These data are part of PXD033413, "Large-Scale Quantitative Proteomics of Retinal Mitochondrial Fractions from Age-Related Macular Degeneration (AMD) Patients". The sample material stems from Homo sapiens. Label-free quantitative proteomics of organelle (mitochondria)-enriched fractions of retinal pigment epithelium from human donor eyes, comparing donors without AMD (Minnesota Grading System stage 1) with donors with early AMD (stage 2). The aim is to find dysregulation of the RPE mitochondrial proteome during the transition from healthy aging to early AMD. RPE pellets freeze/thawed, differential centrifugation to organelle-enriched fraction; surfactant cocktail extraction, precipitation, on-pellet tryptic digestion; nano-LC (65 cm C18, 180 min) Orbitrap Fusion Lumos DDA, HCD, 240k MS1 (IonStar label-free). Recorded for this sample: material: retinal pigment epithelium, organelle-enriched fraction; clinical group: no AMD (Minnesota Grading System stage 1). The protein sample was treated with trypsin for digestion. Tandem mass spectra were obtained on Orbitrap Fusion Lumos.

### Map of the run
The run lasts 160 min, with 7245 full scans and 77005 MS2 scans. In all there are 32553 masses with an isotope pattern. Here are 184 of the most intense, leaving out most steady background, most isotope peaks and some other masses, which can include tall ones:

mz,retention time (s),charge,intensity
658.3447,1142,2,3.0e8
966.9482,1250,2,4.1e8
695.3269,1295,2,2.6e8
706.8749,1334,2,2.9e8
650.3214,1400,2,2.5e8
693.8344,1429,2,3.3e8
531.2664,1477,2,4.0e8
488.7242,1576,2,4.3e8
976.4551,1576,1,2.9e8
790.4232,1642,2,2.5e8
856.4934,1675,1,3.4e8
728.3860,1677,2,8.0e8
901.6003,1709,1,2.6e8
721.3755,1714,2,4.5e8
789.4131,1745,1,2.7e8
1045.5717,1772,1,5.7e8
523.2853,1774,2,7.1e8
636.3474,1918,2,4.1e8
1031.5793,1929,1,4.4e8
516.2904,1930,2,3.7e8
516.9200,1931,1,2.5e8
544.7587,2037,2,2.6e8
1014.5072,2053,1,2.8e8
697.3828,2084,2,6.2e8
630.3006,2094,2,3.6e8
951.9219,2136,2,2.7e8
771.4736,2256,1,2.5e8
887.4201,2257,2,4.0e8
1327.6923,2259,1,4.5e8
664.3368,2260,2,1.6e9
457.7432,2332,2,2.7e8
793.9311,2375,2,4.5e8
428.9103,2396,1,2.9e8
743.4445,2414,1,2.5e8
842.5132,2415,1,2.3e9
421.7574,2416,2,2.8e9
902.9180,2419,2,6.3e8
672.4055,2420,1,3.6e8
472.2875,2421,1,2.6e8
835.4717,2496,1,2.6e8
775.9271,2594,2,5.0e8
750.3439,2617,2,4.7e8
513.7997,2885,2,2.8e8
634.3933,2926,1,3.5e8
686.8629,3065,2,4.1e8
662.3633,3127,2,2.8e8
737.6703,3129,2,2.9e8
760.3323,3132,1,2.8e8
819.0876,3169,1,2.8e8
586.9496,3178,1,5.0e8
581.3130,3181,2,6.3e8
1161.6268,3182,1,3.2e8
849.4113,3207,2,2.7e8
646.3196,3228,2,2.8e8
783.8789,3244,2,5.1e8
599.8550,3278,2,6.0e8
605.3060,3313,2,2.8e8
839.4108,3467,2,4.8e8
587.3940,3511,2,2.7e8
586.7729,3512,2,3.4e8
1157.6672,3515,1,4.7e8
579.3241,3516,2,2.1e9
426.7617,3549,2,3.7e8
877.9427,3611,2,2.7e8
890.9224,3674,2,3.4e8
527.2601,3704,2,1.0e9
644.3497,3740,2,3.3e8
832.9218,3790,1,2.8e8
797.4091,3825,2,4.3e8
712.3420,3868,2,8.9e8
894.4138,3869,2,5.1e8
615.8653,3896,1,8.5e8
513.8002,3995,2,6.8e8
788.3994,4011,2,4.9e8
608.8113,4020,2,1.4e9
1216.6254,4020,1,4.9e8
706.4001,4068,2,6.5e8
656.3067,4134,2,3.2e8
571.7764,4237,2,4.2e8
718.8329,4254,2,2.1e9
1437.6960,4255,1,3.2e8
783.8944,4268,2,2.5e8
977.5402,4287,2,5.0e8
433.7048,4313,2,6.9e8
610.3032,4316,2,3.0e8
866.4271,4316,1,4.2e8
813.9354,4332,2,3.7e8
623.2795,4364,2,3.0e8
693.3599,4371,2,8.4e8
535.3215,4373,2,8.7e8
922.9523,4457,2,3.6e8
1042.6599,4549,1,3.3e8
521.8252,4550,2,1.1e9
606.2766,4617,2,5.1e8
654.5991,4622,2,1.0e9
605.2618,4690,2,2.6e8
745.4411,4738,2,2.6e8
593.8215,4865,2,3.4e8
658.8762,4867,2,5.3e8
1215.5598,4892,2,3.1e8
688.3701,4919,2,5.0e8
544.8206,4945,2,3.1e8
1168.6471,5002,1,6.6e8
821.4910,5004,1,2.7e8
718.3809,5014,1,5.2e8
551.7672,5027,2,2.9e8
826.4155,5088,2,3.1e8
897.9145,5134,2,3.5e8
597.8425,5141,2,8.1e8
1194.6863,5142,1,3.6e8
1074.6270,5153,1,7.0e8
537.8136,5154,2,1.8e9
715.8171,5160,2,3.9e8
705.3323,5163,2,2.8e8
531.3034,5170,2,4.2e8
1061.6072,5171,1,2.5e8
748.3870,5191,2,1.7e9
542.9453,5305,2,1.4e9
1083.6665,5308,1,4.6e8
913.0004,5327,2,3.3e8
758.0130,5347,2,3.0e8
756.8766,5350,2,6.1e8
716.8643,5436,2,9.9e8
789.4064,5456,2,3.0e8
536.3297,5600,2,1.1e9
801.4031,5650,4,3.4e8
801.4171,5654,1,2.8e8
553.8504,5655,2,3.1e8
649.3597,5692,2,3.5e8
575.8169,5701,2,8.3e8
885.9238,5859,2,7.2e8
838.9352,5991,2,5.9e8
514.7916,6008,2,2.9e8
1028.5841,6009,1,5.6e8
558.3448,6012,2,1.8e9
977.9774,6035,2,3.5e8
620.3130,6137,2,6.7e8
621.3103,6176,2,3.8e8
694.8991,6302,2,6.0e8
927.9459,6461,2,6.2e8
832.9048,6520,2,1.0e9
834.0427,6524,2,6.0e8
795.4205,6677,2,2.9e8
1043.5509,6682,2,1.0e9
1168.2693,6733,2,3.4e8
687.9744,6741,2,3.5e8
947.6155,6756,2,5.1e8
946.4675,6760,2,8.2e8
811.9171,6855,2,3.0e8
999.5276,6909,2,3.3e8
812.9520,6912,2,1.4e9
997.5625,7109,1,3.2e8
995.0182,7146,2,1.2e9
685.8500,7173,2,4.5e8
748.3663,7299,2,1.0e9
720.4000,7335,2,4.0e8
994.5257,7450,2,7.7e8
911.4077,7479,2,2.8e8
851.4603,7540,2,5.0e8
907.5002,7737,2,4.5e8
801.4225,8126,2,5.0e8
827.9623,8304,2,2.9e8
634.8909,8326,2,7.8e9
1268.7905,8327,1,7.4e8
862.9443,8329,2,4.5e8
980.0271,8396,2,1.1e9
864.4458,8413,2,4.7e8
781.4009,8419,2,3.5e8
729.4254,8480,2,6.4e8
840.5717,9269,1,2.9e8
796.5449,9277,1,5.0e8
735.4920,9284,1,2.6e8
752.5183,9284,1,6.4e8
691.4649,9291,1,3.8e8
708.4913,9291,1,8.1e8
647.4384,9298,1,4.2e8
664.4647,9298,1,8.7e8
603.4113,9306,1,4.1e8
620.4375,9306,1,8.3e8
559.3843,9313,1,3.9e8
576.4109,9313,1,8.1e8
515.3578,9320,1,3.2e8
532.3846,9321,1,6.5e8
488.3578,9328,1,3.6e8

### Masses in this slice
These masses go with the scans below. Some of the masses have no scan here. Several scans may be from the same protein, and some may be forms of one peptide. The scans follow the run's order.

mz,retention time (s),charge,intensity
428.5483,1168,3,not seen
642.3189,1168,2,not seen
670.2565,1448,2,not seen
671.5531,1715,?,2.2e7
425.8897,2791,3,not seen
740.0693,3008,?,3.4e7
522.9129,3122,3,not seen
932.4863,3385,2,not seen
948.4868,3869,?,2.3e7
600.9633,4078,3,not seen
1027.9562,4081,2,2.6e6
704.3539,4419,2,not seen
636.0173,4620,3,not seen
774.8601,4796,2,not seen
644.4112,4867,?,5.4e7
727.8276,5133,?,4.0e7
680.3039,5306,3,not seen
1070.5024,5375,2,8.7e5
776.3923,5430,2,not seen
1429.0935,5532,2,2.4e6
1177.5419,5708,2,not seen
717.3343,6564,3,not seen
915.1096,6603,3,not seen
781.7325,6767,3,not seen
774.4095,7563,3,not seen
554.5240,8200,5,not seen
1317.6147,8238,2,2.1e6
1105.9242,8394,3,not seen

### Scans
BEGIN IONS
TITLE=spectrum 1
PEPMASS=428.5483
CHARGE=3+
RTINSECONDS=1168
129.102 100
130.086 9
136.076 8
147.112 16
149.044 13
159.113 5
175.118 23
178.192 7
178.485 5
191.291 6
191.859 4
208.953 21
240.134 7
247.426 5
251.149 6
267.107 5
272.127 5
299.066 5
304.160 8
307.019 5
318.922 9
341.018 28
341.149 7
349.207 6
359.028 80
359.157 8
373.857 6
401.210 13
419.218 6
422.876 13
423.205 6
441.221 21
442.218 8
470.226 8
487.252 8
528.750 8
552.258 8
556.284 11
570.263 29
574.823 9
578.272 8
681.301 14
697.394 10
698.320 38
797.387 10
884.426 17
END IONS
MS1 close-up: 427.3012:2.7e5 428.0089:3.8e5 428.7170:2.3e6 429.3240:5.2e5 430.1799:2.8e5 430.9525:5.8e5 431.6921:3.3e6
Annotation: y1 +R at 175.118, y2 +E at 304.160, y3 +H at 441.221, y4 +E at 570.263, y5 +Q at 698.320, y6 +V at 797.387, y7 +S at 884.426, y10^2 +GDV at 578.272, b5 at 487.252, y3-H2O at 423.205, y4-H2O at 552.258, y5-NH3 at 681.301, y5-NH3^2 at 341.149, b5-NH3 at 470.226, prec-NH3^3 at 422.876, int GDVS at 359.157
Peptide call: KGDVSVQEHER 0.99
Source protein: Contactin-3 (CNTN3, Q9P232)

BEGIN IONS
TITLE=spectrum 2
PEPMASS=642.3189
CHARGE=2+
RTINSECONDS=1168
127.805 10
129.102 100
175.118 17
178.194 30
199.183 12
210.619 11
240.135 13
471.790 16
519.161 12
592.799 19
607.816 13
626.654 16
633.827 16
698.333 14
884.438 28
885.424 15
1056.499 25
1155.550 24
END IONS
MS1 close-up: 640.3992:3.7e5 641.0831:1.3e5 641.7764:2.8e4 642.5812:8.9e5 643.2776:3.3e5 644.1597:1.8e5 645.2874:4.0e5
The same neutral mass as scan 1, at another charge and at about the same time. Recurring here: that scan's y1, y5 and y7.
Annotation: y1 +R at 175.118, y5 at 698.333, y7 +SV at 884.438, y10 +GDV at 1155.550
Peptide call: KGDVSVQEHER 0.90
Source protein: Contactin-3 (CNTN3, Q9P232)

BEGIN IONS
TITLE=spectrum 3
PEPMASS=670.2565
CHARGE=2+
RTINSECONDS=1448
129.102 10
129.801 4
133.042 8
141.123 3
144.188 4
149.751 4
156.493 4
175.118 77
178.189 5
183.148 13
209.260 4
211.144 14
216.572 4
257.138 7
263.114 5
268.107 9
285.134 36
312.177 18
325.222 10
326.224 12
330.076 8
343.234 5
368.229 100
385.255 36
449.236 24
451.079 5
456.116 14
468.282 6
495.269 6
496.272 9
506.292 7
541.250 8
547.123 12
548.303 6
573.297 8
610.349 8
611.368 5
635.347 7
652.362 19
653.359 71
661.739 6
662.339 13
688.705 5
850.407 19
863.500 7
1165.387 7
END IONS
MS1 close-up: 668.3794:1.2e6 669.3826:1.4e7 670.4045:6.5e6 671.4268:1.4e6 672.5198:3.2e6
Annotation: y1 +R at 175.118, y2 +H at 312.177, y3 +H at 449.236, y4 +V at 548.303, y5 +N at 662.339, y7 +GM at 850.407, y9^2 +AC[Carbamidomethyl] at 541.250, b3 +C[Pyro-carbamidomethyl]DA at 330.076, b5 +C[Carbamidomethyl]G at 547.123, b10 at 1165.387, prec-NH3^2 at 661.739, imm(C(cam)) at 133.042
Peptide call: C[Pyro-carbamidomethyl]DAC[Carbamidomethyl]GMNVHHR 0.75; something unlisted 0.25
Source protein: Protein kinase C theta type (PRKCQ, Q04759), if the peptide is right

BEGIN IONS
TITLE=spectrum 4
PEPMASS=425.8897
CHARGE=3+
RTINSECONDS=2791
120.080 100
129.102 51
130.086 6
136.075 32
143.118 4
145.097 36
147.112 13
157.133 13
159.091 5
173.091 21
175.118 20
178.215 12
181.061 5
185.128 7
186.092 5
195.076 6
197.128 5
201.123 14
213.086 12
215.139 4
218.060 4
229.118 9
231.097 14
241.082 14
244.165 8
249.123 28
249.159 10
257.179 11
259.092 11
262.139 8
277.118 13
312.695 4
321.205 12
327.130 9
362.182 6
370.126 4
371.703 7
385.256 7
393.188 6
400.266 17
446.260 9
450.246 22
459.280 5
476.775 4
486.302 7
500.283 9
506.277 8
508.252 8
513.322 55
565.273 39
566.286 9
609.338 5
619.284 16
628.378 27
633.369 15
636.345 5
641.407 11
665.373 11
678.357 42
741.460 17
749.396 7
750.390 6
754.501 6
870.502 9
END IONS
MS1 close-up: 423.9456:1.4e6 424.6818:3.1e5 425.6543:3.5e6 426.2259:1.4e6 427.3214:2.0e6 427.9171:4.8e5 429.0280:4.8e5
Annotation: y1 +K at 147.112, y2 +P at 244.165, y3 +R at 400.266, y4^2 +I at 257.179, y5 +D at 628.378, y6 +L at 741.460, y7 +E at 870.502, b2 +FE at 277.118, b9^2 at 565.273, y1-H2O at 129.102, y1-NH3 at 130.086, a2 at 249.123, imm(F) at 120.080
Peptide call: FEEELDIRPK 0.99
Source protein: Solute carrier family 12 member 4 (SLC12A4, Q9UP95)

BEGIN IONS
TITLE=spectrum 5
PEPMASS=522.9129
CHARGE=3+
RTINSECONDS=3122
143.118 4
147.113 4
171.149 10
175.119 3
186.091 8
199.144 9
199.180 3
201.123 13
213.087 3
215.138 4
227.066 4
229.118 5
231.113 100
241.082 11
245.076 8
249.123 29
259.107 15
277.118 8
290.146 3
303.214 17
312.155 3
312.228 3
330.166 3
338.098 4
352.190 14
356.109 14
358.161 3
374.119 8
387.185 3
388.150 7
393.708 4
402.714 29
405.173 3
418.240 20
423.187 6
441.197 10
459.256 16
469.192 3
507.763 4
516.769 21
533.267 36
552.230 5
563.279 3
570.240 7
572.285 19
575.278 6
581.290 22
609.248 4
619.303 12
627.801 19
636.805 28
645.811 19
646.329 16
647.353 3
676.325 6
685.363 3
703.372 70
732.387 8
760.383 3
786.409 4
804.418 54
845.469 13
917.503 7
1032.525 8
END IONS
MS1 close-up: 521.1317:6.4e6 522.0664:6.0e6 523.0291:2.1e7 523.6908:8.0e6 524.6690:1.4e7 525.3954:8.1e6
Annotation: y1 +K at 147.113, y2 +R at 303.214, y3 +D at 418.240, y4 +D at 533.267, y6 +GI at 703.372, y6^2 at 352.190, y7 +T at 804.418, y7^2 at 402.714, y8 +L at 917.503, y8^2 at 459.256, y9 +D at 1032.525, y9^2 at 516.769, y10^2 +E at 581.290, y11^2 +E at 645.811, b2 +EF at 277.118, y6-H2O at 685.363, y7-H2O at 786.409, y7-H2O^2 at 393.708, y9-H2O^2 at 507.763, y10-H2O^2 at 572.285, y11-H2O^2 at 636.805, b2-H2O at 259.107, b3-H2O at 388.150, a2 at 249.123, int DL-CO at 201.123, int LT at 215.138, int ED-H2O at 227.066, int DL at 229.118, int ED at 245.076, int DLT-H2O at 312.155, int DLT at 330.166, int EED-H2O at 356.109, int EDL at 358.161, int EED at 374.119, int DLTG at 387.185
Peptide call: EFEEDLTGIDDRK 0.99
Source protein: Retinol-binding protein 1 (RBP1, P09455)
Probably co-isolated: VVLIGDSGVGK, charge 2, m/z 522.31; its peaks: b2 at 199.144, b3 at 312.228, y7 at 619.303, y8 at 732.387, y9 at 845.469

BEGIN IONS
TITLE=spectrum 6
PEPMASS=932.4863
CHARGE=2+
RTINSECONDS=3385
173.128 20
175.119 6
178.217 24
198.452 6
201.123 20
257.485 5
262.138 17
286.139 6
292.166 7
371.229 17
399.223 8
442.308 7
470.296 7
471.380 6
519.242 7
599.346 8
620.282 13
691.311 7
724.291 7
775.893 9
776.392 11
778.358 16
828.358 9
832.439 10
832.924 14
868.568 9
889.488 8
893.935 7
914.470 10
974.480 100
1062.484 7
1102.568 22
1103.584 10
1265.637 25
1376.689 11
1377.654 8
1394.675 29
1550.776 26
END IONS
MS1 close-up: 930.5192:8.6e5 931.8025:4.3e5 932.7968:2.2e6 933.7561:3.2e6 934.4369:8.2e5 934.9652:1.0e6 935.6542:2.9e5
Annotation: y2 +DK at 262.138, y5 +GAE at 519.242, y6 +T at 620.282, y8 +SA at 778.358, y10 +PV at 974.480, y11 +K at 1102.568, y12 +Y at 1265.637, y13 +E at 1394.675, y15 +GV at 1550.776, y15^2 at 775.893, y16^2 +I at 832.439, b2 +SL at 201.123, b4 +IG at 371.229, b5 +V at 470.296, b6 +E at 599.346, y13-H2O at 1376.689, y13-NH3 at 1377.654, a2 at 173.128, int GVE at 286.139, int YK at 292.166, int IGVE at 399.223, y15^2 iso1 at 776.392
Peptide call: SLIGVEYKPVSATGAEDK 0.99
Source protein: Bifunctional glutamate/proline--tRNA ligase (EPRS1, P07814)

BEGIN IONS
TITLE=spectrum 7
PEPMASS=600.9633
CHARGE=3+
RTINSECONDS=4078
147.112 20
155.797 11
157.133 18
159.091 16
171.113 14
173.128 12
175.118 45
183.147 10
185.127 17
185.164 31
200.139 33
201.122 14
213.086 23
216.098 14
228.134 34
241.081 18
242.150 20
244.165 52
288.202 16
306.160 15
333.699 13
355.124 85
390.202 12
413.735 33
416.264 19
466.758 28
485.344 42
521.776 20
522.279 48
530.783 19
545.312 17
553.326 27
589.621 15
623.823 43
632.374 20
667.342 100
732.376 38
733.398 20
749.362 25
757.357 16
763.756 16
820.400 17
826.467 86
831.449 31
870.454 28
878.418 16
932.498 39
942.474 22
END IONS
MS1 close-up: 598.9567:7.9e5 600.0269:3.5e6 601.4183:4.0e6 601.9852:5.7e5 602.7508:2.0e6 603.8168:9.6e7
Annotation: y1 +R at 175.118, y2 +L at 288.202, y3 +Q at 416.264, y4 +H at 553.326, y7 +HEL at 932.498, y7^2 at 466.758, y8^2 +Q at 530.783, y9^2 +W at 623.823, y10^2 +S at 667.342, b2 +[Gln->pyro-Glu]-QE at 241.081, b3 +N at 355.124, b12^2 at 757.357, y8-H2O^2 at 521.776, y8-NH3^2 at 522.279, a2 at 213.086, int LS-CO at 173.128, int NL-CO at 200.139, int LS at 201.122, int NL at 228.134, int QL at 242.150, imm(W) at 159.091
Peptide call: [Gln->pyro-Glu]-QENLSWQHELHQLR 0.99
Source protein: Golgin subfamily B member 1 (GOLGB1, Q14789)

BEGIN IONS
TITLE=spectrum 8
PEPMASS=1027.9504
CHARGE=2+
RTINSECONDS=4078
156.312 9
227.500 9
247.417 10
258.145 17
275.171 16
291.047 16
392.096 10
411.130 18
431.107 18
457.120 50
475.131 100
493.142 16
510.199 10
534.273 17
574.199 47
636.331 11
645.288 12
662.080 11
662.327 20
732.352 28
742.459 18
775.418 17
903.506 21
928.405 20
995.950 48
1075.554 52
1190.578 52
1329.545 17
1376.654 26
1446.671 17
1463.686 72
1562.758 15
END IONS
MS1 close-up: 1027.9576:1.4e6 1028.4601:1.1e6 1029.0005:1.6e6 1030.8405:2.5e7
Annotation: y2 +QK at 275.171, y4 +C[Carbamidomethyl]V at 534.273, y5 +Q at 662.327, y6 +L at 775.418, y7 +K at 903.506, y9 +GD at 1075.554, y10 +D at 1190.578, y11 +W at 1376.654, y12 +S at 1463.686, y12^2 at 732.352, y13 +V at 1562.758, b2 +C[Pyro-carbamidomethyl]M[Oxidation] at 291.047, b3 +T at 392.096, b4 +T at 493.142, y2-NH3 at 258.145, y12-NH3 at 1446.671, b4-H2O at 475.131, b5-H2O at 574.199, prec-CH4SO^2 at 995.950
Peptide call: C[Pyro-carbamidomethyl]M[Oxidation]TTVSWDGDKLQC[Carbamidomethyl]VQK 0.90
Source protein: Retinol-binding protein 1 (RBP1, P09455)

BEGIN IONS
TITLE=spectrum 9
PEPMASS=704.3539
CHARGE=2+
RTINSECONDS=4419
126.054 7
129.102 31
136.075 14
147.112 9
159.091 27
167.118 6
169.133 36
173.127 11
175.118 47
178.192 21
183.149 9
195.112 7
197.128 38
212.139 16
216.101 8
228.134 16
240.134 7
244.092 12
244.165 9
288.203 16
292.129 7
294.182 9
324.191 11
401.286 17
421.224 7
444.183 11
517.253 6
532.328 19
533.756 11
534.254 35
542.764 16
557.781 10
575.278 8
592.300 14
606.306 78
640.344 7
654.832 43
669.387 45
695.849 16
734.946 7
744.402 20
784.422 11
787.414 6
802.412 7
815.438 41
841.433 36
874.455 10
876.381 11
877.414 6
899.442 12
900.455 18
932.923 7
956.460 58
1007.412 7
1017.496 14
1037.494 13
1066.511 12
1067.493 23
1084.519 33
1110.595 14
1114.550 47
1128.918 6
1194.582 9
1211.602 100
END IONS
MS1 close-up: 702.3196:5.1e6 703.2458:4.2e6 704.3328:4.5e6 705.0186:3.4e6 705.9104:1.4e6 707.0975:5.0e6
Annotation: y1 +R at 175.118, y2 +I at 288.203, y3 +I at 401.286, y4 +M at 532.328, y5 +H at 669.387, y6 +D at 784.422, y7 +G at 841.433, y7^2 at 421.224, y8 +D at 956.460, y9 +Q at 1084.519, y9^2 at 542.764, y10^2 +V at 592.300, b3 +[Glu->pyro-Glu]-EIV at 324.191, b8 at 876.381, b9 +M at 1007.412, y9-H2O at 1066.511, y9-NH3 at 1067.493, y9-H2O^2 at 533.756, y9-NH3^2 at 534.254, a2 at 197.128, prec-NH3^2 at 695.849
Peptide call: [Glu->pyro-Glu]-EIVQDGDHMIIR 0.70; something unlisted 0.30
Source protein: Retinol-binding protein 1 (RBP1, P09455), if the peptide is right

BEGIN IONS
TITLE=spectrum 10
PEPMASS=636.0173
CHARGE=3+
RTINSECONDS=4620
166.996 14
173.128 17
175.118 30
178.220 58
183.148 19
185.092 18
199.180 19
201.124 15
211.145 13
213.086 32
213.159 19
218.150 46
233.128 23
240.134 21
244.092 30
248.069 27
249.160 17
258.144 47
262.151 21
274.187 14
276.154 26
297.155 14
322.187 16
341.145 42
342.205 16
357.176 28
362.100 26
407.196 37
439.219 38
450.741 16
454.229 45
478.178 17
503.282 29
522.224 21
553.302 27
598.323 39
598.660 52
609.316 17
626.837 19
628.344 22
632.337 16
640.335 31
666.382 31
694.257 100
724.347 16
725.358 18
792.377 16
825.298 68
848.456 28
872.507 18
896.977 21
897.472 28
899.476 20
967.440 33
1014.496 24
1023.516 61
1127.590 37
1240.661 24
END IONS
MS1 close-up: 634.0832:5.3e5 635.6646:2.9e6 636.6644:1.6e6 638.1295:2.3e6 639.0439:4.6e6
Annotation: y2 +AK at 218.150, y5 +GVE at 503.282, y6 +H at 640.335, y8 +MK at 899.476, y9 +D at 1014.496, y10 +L at 1127.590, y11 +I at 1240.661, y15^2 at 848.456, y16^2 +P at 896.977, y16^3 at 598.323, b2 +IP at 211.145, b4 +DQ at 454.229, b6 +LV at 666.382, y2-NH3 at 201.124, a2 at 183.148, int PDQ at 341.145, int DQL at 357.176, y16^3 iso1 at 598.660, y16^2 iso1 at 897.472
Peptide call: IPDQLVILDMKHGVEAK 0.99
Source protein: Transmembrane emp24 domain-containing protein 10 (TMED10, P49755)

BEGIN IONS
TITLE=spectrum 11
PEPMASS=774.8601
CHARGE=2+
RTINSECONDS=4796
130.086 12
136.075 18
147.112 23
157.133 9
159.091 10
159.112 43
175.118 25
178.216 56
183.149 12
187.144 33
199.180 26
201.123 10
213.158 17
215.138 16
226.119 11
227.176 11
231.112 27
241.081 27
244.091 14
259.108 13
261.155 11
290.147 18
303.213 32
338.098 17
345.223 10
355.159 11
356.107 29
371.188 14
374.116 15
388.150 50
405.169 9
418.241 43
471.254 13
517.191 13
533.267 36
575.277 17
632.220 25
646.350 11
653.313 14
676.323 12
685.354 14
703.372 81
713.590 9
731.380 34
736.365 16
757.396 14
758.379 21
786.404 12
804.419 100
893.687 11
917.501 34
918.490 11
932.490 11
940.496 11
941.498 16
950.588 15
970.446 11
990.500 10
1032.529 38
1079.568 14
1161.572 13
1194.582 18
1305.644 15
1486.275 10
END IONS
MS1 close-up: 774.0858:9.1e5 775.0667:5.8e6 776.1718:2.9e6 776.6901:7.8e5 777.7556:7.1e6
Relative to scan 5, the neutral mass is about 18.01 Da lighter. The peaks in common include scan 5's y1, y2, y3, y4, y6, y7, y8 and y9. Shifted by that mass: scan 5's b2 to 259.108.
Annotation: y1 +K at 147.112, y2 +R at 303.213, y3 +D at 418.241, y4 +D at 533.267, y5 +I at 646.350, y6 +G at 703.372, y7 +T at 804.419, y8 +L at 917.501, y9 +D at 1032.529, y10 +E at 1161.572, b2 +[Glu->pyro-Glu]-EF at 259.108, b3 +E at 388.150, b4 +E at 517.191, b5 +D at 632.220, y1-NH3 at 130.086, y7-H2O at 786.404, a2 at 231.112, int LT-CO at 187.144, int LT at 215.138, int EED-H2O at 356.107, int EED at 374.116
Peptide call: [Glu->pyro-Glu]-EFEEDLTGIDDRK 0.75; something unlisted 0.25
Source protein: Retinol-binding protein 1 (RBP1, P09455), if the peptide is right

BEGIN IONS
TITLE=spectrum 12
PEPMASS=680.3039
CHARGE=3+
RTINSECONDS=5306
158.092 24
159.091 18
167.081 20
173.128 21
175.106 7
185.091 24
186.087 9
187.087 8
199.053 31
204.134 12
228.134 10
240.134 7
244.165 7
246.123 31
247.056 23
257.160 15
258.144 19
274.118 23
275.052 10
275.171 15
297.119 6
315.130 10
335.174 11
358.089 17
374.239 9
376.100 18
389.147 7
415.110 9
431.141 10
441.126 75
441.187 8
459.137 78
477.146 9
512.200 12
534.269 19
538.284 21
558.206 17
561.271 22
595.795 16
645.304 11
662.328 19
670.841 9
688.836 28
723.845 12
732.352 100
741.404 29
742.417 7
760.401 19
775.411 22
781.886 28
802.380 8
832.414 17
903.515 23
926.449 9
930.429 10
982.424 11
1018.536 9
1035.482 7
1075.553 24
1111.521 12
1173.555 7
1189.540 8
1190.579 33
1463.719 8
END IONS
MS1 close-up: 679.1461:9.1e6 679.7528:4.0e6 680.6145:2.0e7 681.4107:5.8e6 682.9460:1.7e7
Relative to scan 8, the neutral mass is about 16.00 Da lighter. The peaks in common include that scan's y2, y4, y5, y6, y7, y9, y10 and y12^2. Moved by the same mass: that scan's b2 to 275.052, b3 to 376.100, b4 to 477.146.
Annotation: y2 +QK at 275.171, y3 +V at 374.239, y4 +C[Carbamidomethyl] at 534.269, y5 +Q at 662.328, y6 +L at 775.411, y7 +K at 903.515, y8 +D at 1018.536, y9 +G at 1075.553, y9^2 at 538.284, y10 +D at 1190.579, y10^2 at 595.795, y11^2 +W at 688.836, y12^2 +S at 732.352, y13^2 +V at 781.886, y14^2 +T at 832.414, b2 +C[Pyro-carbamidomethyl]M at 275.052, b3 +T at 376.100, b4 +T at 477.146, y2-H2O at 257.160, y2-NH3 at 258.144, y5-NH3 at 645.304, y10-NH3 at 1173.555, y12-NH3^2 at 723.845, b3-H2O at 358.089, b4-H2O at 459.137, b5-H2O at 558.206, a2 at 247.056, int VQ at 228.134, int SW-CO at 246.123, int SW at 274.118, int SWD at 389.147, imm(W) at 159.091
Peptide call: C[Pyro-carbamidomethyl]MTTVSWDGDKLQC[Carbamidomethyl]VQK 0.75; something unlisted 0.25
Source protein: Retinol-binding protein 1 (RBP1, P09455), if the peptide is right

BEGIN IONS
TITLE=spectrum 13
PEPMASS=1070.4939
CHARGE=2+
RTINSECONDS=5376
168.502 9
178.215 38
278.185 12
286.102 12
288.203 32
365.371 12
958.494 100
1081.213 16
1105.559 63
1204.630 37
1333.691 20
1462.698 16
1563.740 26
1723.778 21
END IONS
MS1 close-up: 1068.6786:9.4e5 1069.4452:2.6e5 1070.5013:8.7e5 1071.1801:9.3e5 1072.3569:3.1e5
Annotation: y2 +LR at 288.203, y10 at 958.494, y11 +F at 1105.559, y12 +V at 1204.630, y13 +E at 1333.691, y14 +E at 1462.698, y15 +T at 1563.740, y16 +C[Carbamidomethyl] at 1723.778, b3-H2O at 286.102
Peptide call: SDTLC[Carbamidomethyl]TEEVFPTAGAGTDLR 0.90
Source protein: NADH-ubiquinone oxidoreductase 75 kDa subunit, mitochondrial (NDUFS1, P28331)

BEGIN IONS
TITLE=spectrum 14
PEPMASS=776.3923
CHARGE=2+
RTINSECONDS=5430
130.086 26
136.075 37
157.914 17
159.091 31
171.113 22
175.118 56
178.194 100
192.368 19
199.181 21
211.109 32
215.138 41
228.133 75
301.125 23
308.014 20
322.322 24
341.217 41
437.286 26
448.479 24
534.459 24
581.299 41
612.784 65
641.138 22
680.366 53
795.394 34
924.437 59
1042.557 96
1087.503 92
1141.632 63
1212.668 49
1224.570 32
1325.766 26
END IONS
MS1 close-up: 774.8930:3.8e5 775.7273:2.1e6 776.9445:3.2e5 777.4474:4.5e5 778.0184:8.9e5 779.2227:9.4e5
Annotation: none made
Peptide call: no peptide assigned

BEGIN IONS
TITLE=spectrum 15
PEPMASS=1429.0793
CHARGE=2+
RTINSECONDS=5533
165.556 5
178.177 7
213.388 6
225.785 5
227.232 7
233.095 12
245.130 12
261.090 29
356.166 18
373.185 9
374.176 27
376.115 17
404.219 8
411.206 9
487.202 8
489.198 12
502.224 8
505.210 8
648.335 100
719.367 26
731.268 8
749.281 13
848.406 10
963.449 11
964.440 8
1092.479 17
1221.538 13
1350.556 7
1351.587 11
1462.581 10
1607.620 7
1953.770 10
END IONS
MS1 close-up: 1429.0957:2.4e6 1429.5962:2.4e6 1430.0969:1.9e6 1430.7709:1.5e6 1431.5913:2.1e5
Annotation: y3 +QEK at 404.219, y5 +PF at 648.335, y6 +A at 719.367, y7 +E at 848.406, y8 +D at 963.449, y9 +E at 1092.479, y10 +E at 1221.538, y11 +E at 1350.556, b2 +EM at 261.090, b3 +L at 374.176, b4 +M at 505.210, b6 +ED at 749.281, b3-H2O at 356.166, b4-H2O at 487.202, b6-H2O at 731.268, a2 at 233.095, int ML at 245.130, int PFQ at 373.185, int MED at 376.115, int LMED at 489.198
Peptide call: EMLMEDVGSEEEQEEEDEAPFQEK 0.99
Source protein: Nuclear ubiquitous casein and cyclin-dependent kinase substrate 1 (NUCKS1, Q9H1E3)

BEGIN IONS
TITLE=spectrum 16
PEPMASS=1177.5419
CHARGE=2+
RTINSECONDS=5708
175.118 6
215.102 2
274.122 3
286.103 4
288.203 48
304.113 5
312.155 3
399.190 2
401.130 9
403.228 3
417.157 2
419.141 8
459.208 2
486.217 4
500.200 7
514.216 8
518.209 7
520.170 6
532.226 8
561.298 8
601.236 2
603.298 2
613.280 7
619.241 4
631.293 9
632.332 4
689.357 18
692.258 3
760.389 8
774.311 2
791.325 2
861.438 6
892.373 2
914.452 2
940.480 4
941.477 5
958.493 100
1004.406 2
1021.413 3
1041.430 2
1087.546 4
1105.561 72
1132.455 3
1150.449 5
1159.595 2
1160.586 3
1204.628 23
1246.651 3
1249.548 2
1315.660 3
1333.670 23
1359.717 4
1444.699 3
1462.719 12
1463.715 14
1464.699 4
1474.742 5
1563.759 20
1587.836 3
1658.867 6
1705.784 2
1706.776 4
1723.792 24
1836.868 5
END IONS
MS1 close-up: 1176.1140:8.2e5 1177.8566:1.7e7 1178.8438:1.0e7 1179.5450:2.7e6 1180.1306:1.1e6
Compared with scan 13, the neutral mass is about 214.10 Da heavier. Recurring here: that scan's y2, y10, y11, y12, y13, y14, y15 and y16.
Annotation: y1 +R at 175.118, y2 +L at 288.203, y3 +D at 403.228, y5 +GT at 561.298, y6 +A at 632.332, y7 +G at 689.357, y8 +A at 760.389, y9 +T at 861.438, y10 +P at 958.493, y11 +F at 1105.561, y12 +V at 1204.628, y13 +E at 1333.670, y14 +E at 1462.719, y15 +T at 1563.759, y16 +C[Carbamidomethyl] at 1723.792, y17 +L at 1836.868, b2 +VD at 215.102, b4 +SD at 417.157, b5 +T at 518.209, b6 +L at 631.293, b7 +C[Carbamidomethyl] at 791.325, b8 +T at 892.373, b9 +E at 1021.413, b10 +E at 1150.449, y10-H2O at 940.480, y11-H2O at 1087.546, y13-H2O at 1315.660, y14-H2O at 1444.699, y16-H2O at 1705.784, y16-NH3 at 1706.776, b5-H2O at 500.200, b6-H2O at 613.280, b10-H2O at 1132.455, a6 at 603.298, int LC[Carbamidomethyl] at 274.122, int SDT-H2O at 286.103, int SDT at 304.113, int DSDT at 419.141, int TEEV at 459.208, int C[Carbamidomethyl]TEE at 520.170, y14 iso1 at 1463.715
Peptide call: VDSDTLC[Carbamidomethyl]TEEVFPTAGAGTDLR 0.99
Source protein: NADH-ubiquinone oxidoreductase 75 kDa subunit, mitochondrial (NDUFS1, P28331)

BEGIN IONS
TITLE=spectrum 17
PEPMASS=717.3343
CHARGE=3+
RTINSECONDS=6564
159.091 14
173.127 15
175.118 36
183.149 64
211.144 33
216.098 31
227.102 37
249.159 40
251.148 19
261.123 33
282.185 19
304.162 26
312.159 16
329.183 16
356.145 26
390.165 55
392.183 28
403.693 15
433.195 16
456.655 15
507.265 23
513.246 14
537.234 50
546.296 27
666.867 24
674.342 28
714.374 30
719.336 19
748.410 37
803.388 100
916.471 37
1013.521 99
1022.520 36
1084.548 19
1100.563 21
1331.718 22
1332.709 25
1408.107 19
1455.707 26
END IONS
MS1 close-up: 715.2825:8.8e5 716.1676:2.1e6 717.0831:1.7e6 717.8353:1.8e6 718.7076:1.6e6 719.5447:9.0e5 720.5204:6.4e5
Annotation: y1 +R at 175.118, y2 +E at 304.162, y4 +LE at 546.296, y5 +Q at 674.342, y6 +E at 803.388, y7 +I at 916.471, y8 +P at 1013.521, y8^2 at 507.265, y9 +S at 1100.563, y12 +PEE at 1455.707, y12-H2O^2 at 719.336, int PEE at 356.145, int PYE at 390.165, int PYEF at 537.234
Peptide call: SAPYEFPEESPIEQLEER 0.99
Source protein: AMP deaminase 2 (AMPD2, Q01433)

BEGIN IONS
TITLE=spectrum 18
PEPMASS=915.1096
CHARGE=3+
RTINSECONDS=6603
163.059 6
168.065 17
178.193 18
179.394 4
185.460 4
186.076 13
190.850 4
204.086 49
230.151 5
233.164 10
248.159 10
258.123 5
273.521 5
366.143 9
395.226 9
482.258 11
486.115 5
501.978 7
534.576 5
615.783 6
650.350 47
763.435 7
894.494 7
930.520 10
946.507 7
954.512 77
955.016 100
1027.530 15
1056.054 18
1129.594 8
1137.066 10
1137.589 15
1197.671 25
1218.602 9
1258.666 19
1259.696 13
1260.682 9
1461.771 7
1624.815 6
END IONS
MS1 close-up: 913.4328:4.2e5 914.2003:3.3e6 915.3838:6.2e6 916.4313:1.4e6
Annotation: y2 +TK at 248.159, y3 +F at 395.226, y4 +S at 482.258, y6 +PA at 650.350, y7 +L at 763.435, y2-H2O at 230.151, y9-NH3 at 946.507, HexNAc-2H2O oxonium at 168.065, HexNAc-H2O oxonium at 186.076, HexNAc oxonium at 204.086, HexHexNAc oxonium at 366.143, Y1^2 at 954.512, Y1+Fuc^2 at 1027.530, Y2^2 at 1056.054, Y3^2 at 1137.066, Y1^2 iso1 at 955.016
Peptide call: ARLN[Glycan:HexNAc2Hex3Fuc1]WTSLLPASFTK 0.90
Source protein: Neutral cholesterol ester hydrolase 1 (NCEH1, Q6PIU2)

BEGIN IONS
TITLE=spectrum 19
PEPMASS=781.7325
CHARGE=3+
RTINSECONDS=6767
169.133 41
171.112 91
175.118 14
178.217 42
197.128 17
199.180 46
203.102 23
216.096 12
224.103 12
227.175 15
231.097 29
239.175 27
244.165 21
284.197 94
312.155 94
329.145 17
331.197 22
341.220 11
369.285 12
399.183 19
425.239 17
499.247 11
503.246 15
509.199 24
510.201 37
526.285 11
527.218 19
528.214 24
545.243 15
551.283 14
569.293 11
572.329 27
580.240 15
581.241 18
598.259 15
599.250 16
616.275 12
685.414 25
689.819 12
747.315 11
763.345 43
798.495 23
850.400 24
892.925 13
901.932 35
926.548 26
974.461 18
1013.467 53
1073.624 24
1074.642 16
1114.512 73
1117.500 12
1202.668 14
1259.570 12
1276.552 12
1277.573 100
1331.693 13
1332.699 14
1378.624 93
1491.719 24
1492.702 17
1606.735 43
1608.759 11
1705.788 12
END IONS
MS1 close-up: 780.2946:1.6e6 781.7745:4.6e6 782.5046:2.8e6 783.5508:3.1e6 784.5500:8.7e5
Annotation: y2 +PK at 244.165, y3 +S at 331.197, y5 +GD at 503.246, y8 +D[Dehydrated]HL at 850.400, y9 +Y at 1013.467, y10 +T at 1114.512, y11 +Y at 1277.573, y12 +T at 1378.624, y12^2 at 689.819, y13 +L at 1491.719, y14 +D at 1606.735, y15 +V at 1705.788, y16^2 +P at 901.932, b2 +VA at 171.112, b3 +L at 284.197, y11-H2O at 1259.570, y16-H2O^2 at 892.925, int PV-CO at 169.133, int PV at 197.128, int LI-CO at 199.180, int LI at 227.175, int PVD at 312.155, int SPVD at 399.183, int PVDL at 425.239, int PVDLT at 526.285
Peptide call: VALIGSPVDLTYTYD[Dehydrated]HLGDSPK 0.85; something unlisted 0.15
Source protein: NADH-ubiquinone oxidoreductase 75 kDa subunit, mitochondrial (NDUFS1, P28331)

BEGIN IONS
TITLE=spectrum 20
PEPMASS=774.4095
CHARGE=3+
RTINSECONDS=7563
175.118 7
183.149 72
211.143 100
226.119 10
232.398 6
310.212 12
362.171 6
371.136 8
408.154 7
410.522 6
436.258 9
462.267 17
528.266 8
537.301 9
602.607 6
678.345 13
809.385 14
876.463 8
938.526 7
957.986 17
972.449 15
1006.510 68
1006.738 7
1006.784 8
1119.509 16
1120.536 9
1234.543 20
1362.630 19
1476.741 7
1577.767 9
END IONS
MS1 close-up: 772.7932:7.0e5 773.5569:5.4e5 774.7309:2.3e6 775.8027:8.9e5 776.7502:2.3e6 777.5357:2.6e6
Annotation: y1 +R at 175.118, y4 +SIS at 462.267, y6 +TD at 678.345, y7 +M at 809.385, y8 +Y at 972.449, y9 +F at 1119.509, y10 +D at 1234.543, y11 +K at 1362.630, y16^2 at 957.986, y17^2 +P at 1006.510, b2 +PL at 211.143, b3 +V at 310.212, a2 at 183.149, int PQ at 226.119, int PPQL at 436.258, int PPQLT at 537.301
Peptide call: PLVPPQLTIKDFYMTDSISR 0.99
Source protein: NADH-ubiquinone oxidoreductase 75 kDa subunit, mitochondrial (NDUFS1, P28331)

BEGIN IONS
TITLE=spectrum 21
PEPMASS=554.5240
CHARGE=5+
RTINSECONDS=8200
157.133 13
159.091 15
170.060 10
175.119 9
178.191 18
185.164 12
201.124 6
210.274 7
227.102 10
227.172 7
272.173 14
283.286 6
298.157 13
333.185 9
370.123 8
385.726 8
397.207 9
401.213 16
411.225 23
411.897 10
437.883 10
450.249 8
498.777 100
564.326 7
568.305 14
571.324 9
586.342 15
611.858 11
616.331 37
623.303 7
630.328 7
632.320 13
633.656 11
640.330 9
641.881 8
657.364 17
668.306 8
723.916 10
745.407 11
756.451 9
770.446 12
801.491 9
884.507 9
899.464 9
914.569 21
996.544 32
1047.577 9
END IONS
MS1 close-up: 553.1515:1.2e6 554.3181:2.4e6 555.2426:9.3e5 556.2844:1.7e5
Annotation: y1 +R at 175.119, y3 +PE at 401.213, y5 +QK at 657.364, y6 +I at 770.446, y6^2 at 385.726, y7^2 +E at 450.249, y8 +P at 996.544, y8^2 at 498.777, y10^2 +IL at 611.858, b7 at 801.491, b8 +I at 914.569, b12^2 at 723.916, y5-NH3 at 640.330, a2 at 157.133, int PE at 227.102, int IL at 227.172
Peptide call: AIKFLEVIKPFC[Carbamidomethyl]VILPEIQKPER via the M+1 peak 0.90
Source protein: Protein transport protein Sec61 subunit alpha isoform 1 (SEC61A1, P61619)

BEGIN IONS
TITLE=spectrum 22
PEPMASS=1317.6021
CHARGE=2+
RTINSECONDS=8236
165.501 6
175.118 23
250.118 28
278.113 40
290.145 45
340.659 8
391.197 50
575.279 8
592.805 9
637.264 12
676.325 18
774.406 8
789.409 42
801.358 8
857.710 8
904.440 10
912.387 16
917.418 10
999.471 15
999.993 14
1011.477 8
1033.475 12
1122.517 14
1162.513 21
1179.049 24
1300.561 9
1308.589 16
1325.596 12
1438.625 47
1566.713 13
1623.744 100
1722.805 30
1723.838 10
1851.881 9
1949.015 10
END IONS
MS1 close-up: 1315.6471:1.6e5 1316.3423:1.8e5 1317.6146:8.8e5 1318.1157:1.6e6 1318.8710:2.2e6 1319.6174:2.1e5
Annotation: y1 +R at 175.118, y2 +D at 290.145, y5 +GID at 575.279, y6 +T at 676.325, y7 +L at 789.409, y8 +D at 904.440, y9 +E at 1033.475, y10 +E at 1162.513, y12 +EF at 1438.625, y13 +K at 1566.713, y14 +G at 1623.744, y15 +V at 1722.805, y17^2 +FQ at 999.471, y19^2 +MD at 1122.517, y20^2 +I at 1179.049, b2 +NY at 278.113, b3 +I at 391.197, b5 +MD at 637.264, b7 +FQ at 912.387, b11 at 1325.596, b13^2 +FE at 801.358, y16-NH3^2 at 917.418, a2 at 250.118, prec-H2O^2 at 1308.589
Peptide call: NYIMDFQVGKEFEEDLTGIDDR 0.99
Source protein: Retinol-binding protein 1 (RBP1, P09455)

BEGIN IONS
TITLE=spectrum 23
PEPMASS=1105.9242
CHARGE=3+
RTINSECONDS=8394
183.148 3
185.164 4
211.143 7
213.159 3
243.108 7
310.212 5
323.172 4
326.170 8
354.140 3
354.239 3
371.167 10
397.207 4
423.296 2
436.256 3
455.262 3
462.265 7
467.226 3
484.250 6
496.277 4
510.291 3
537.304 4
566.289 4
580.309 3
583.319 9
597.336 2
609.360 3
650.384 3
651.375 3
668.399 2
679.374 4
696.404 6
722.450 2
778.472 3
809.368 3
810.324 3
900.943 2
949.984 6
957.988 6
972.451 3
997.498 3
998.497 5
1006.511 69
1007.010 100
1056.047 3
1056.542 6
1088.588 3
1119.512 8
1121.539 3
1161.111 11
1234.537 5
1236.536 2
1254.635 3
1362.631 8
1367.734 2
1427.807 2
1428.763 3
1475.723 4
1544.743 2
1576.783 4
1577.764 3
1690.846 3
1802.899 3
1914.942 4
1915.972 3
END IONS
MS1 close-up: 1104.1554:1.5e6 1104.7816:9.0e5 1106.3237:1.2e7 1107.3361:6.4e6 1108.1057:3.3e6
Relative to scan 20, this peptide measures about 994.54 Da heavier. Shared peaks include that scan's y4, y7, y8, y9, y10, y11, y16^2 and y17^2.
Annotation: y4 at 462.265, y7 +MTD at 809.368, y8 +Y at 972.451, y9 +F at 1119.512, y10 +D at 1234.537, y11 +K at 1362.631, y12 +I at 1475.723, y13 +T at 1576.783, y16 +PQL at 1914.942, y16^2 at 957.988, y17^2 +P at 1006.511, y18^2 +V at 1056.047, y20^2 +PL at 1161.111, b2 +LV at 213.159, b4 +NQ at 455.262, b5 +Q at 583.319, b6 +L at 696.404, y15-NH3^2 at 900.943, y17-H2O^2 at 997.498, b5-NH3 at 566.289, b6-NH3 at 679.374, a2 at 185.164, int PL-CO at 183.148, int PL at 211.143, int NQ at 243.108, int PLV at 310.212, int PPQ at 323.172, int DPL at 326.170, int NQQ at 371.167, int LADP at 397.207, int PPQL at 436.256, int NQQL at 484.250, int PPQLT at 537.304, int PPQLTI at 650.384, y17^2 iso1 at 1007.010, y18^2 iso1 at 1056.542
Peptide call: LVNQQLLADPLVPPQLTIKDFYMTDSISR 0.99
Source protein: NADH-ubiquinone oxidoreductase 75 kDa subunit, mitochondrial (NDUFS1, P28331)

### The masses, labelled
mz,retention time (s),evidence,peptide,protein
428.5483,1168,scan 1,KGDVSVQEHER,CNTN3
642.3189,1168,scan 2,KGDVSVQEHER,CNTN3
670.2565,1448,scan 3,C[Pyro-carbamidomethyl]DAC[Carbamidomethyl]GMNVHHR (uncertain),"PRKCQ, if the peptide is right"
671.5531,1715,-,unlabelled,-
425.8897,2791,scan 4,FEEELDIRPK,SLC12A4
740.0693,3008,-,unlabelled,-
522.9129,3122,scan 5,EFEEDLTGIDDRK,RBP1
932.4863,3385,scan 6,SLIGVEYKPVSATGAEDK,EPRS1
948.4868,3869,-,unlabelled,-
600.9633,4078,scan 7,[Gln->pyro-Glu]-QENLSWQHELHQLR,GOLGB1
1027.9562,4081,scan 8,C[Pyro-carbamidomethyl]M[Oxidation]TTVSWDGDKLQC[Carbamidomethyl]VQK,RBP1
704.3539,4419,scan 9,[Glu->pyro-Glu]-EIVQDGDHMIIR (uncertain),"RBP1, if the peptide is right"
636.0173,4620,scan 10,IPDQLVILDMKHGVEAK,TMED10
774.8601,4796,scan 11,[Glu->pyro-Glu]-EFEEDLTGIDDRK (uncertain),"RBP1, if the peptide is right"
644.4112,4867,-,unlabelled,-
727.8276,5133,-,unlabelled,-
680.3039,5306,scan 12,C[Pyro-carbamidomethyl]MTTVSWDGDKLQC[Carbamidomethyl]VQK (uncertain),"RBP1, if the peptide is right"
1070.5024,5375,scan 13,SDTLC[Carbamidomethyl]TEEVFPTAGAGTDLR,NDUFS1
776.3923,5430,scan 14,unlabelled,-
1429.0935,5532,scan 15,EMLMEDVGSEEEQEEEDEAPFQEK,NUCKS1
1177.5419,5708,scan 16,VDSDTLC[Carbamidomethyl]TEEVFPTAGAGTDLR,NDUFS1
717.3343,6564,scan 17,SAPYEFPEESPIEQLEER,AMPD2
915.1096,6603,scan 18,ARLN[Glycan:HexNAc2Hex3Fuc1]WTSLLPASFTK,NCEH1
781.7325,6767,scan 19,VALIGSPVDLTYTYD[Dehydrated]HLGDSPK,NDUFS1
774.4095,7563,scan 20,PLVPPQLTIKDFYMTDSISR,NDUFS1
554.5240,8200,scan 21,AIKFLEVIKPFC[Carbamidomethyl]VILPEIQKPER via the M+1 peak,SEC61A1
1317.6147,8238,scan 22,NYIMDFQVGKEFEEDLTGIDDR,RBP1
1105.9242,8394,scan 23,LVNQQLLADPLVPPQLTIKDFYMTDSISR,NDUFS1

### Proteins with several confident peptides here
- Scans 5, 8 and 22: 3 peptides of Retinol-binding protein 1 (RBP1, P09455). These scans cover residues 60-99 of its 135 residues. Scans 9, 11 and 12 may belong here too.
- Scans 13, 16, 19, 20 and 23: 5 peptides of NADH-ubiquinone oxidoreductase 75 kDa subunit, mitochondrial (NDUFS1, P28331). These scans cover residues 361-382, 429-450 and 674-702 of its 727 residues.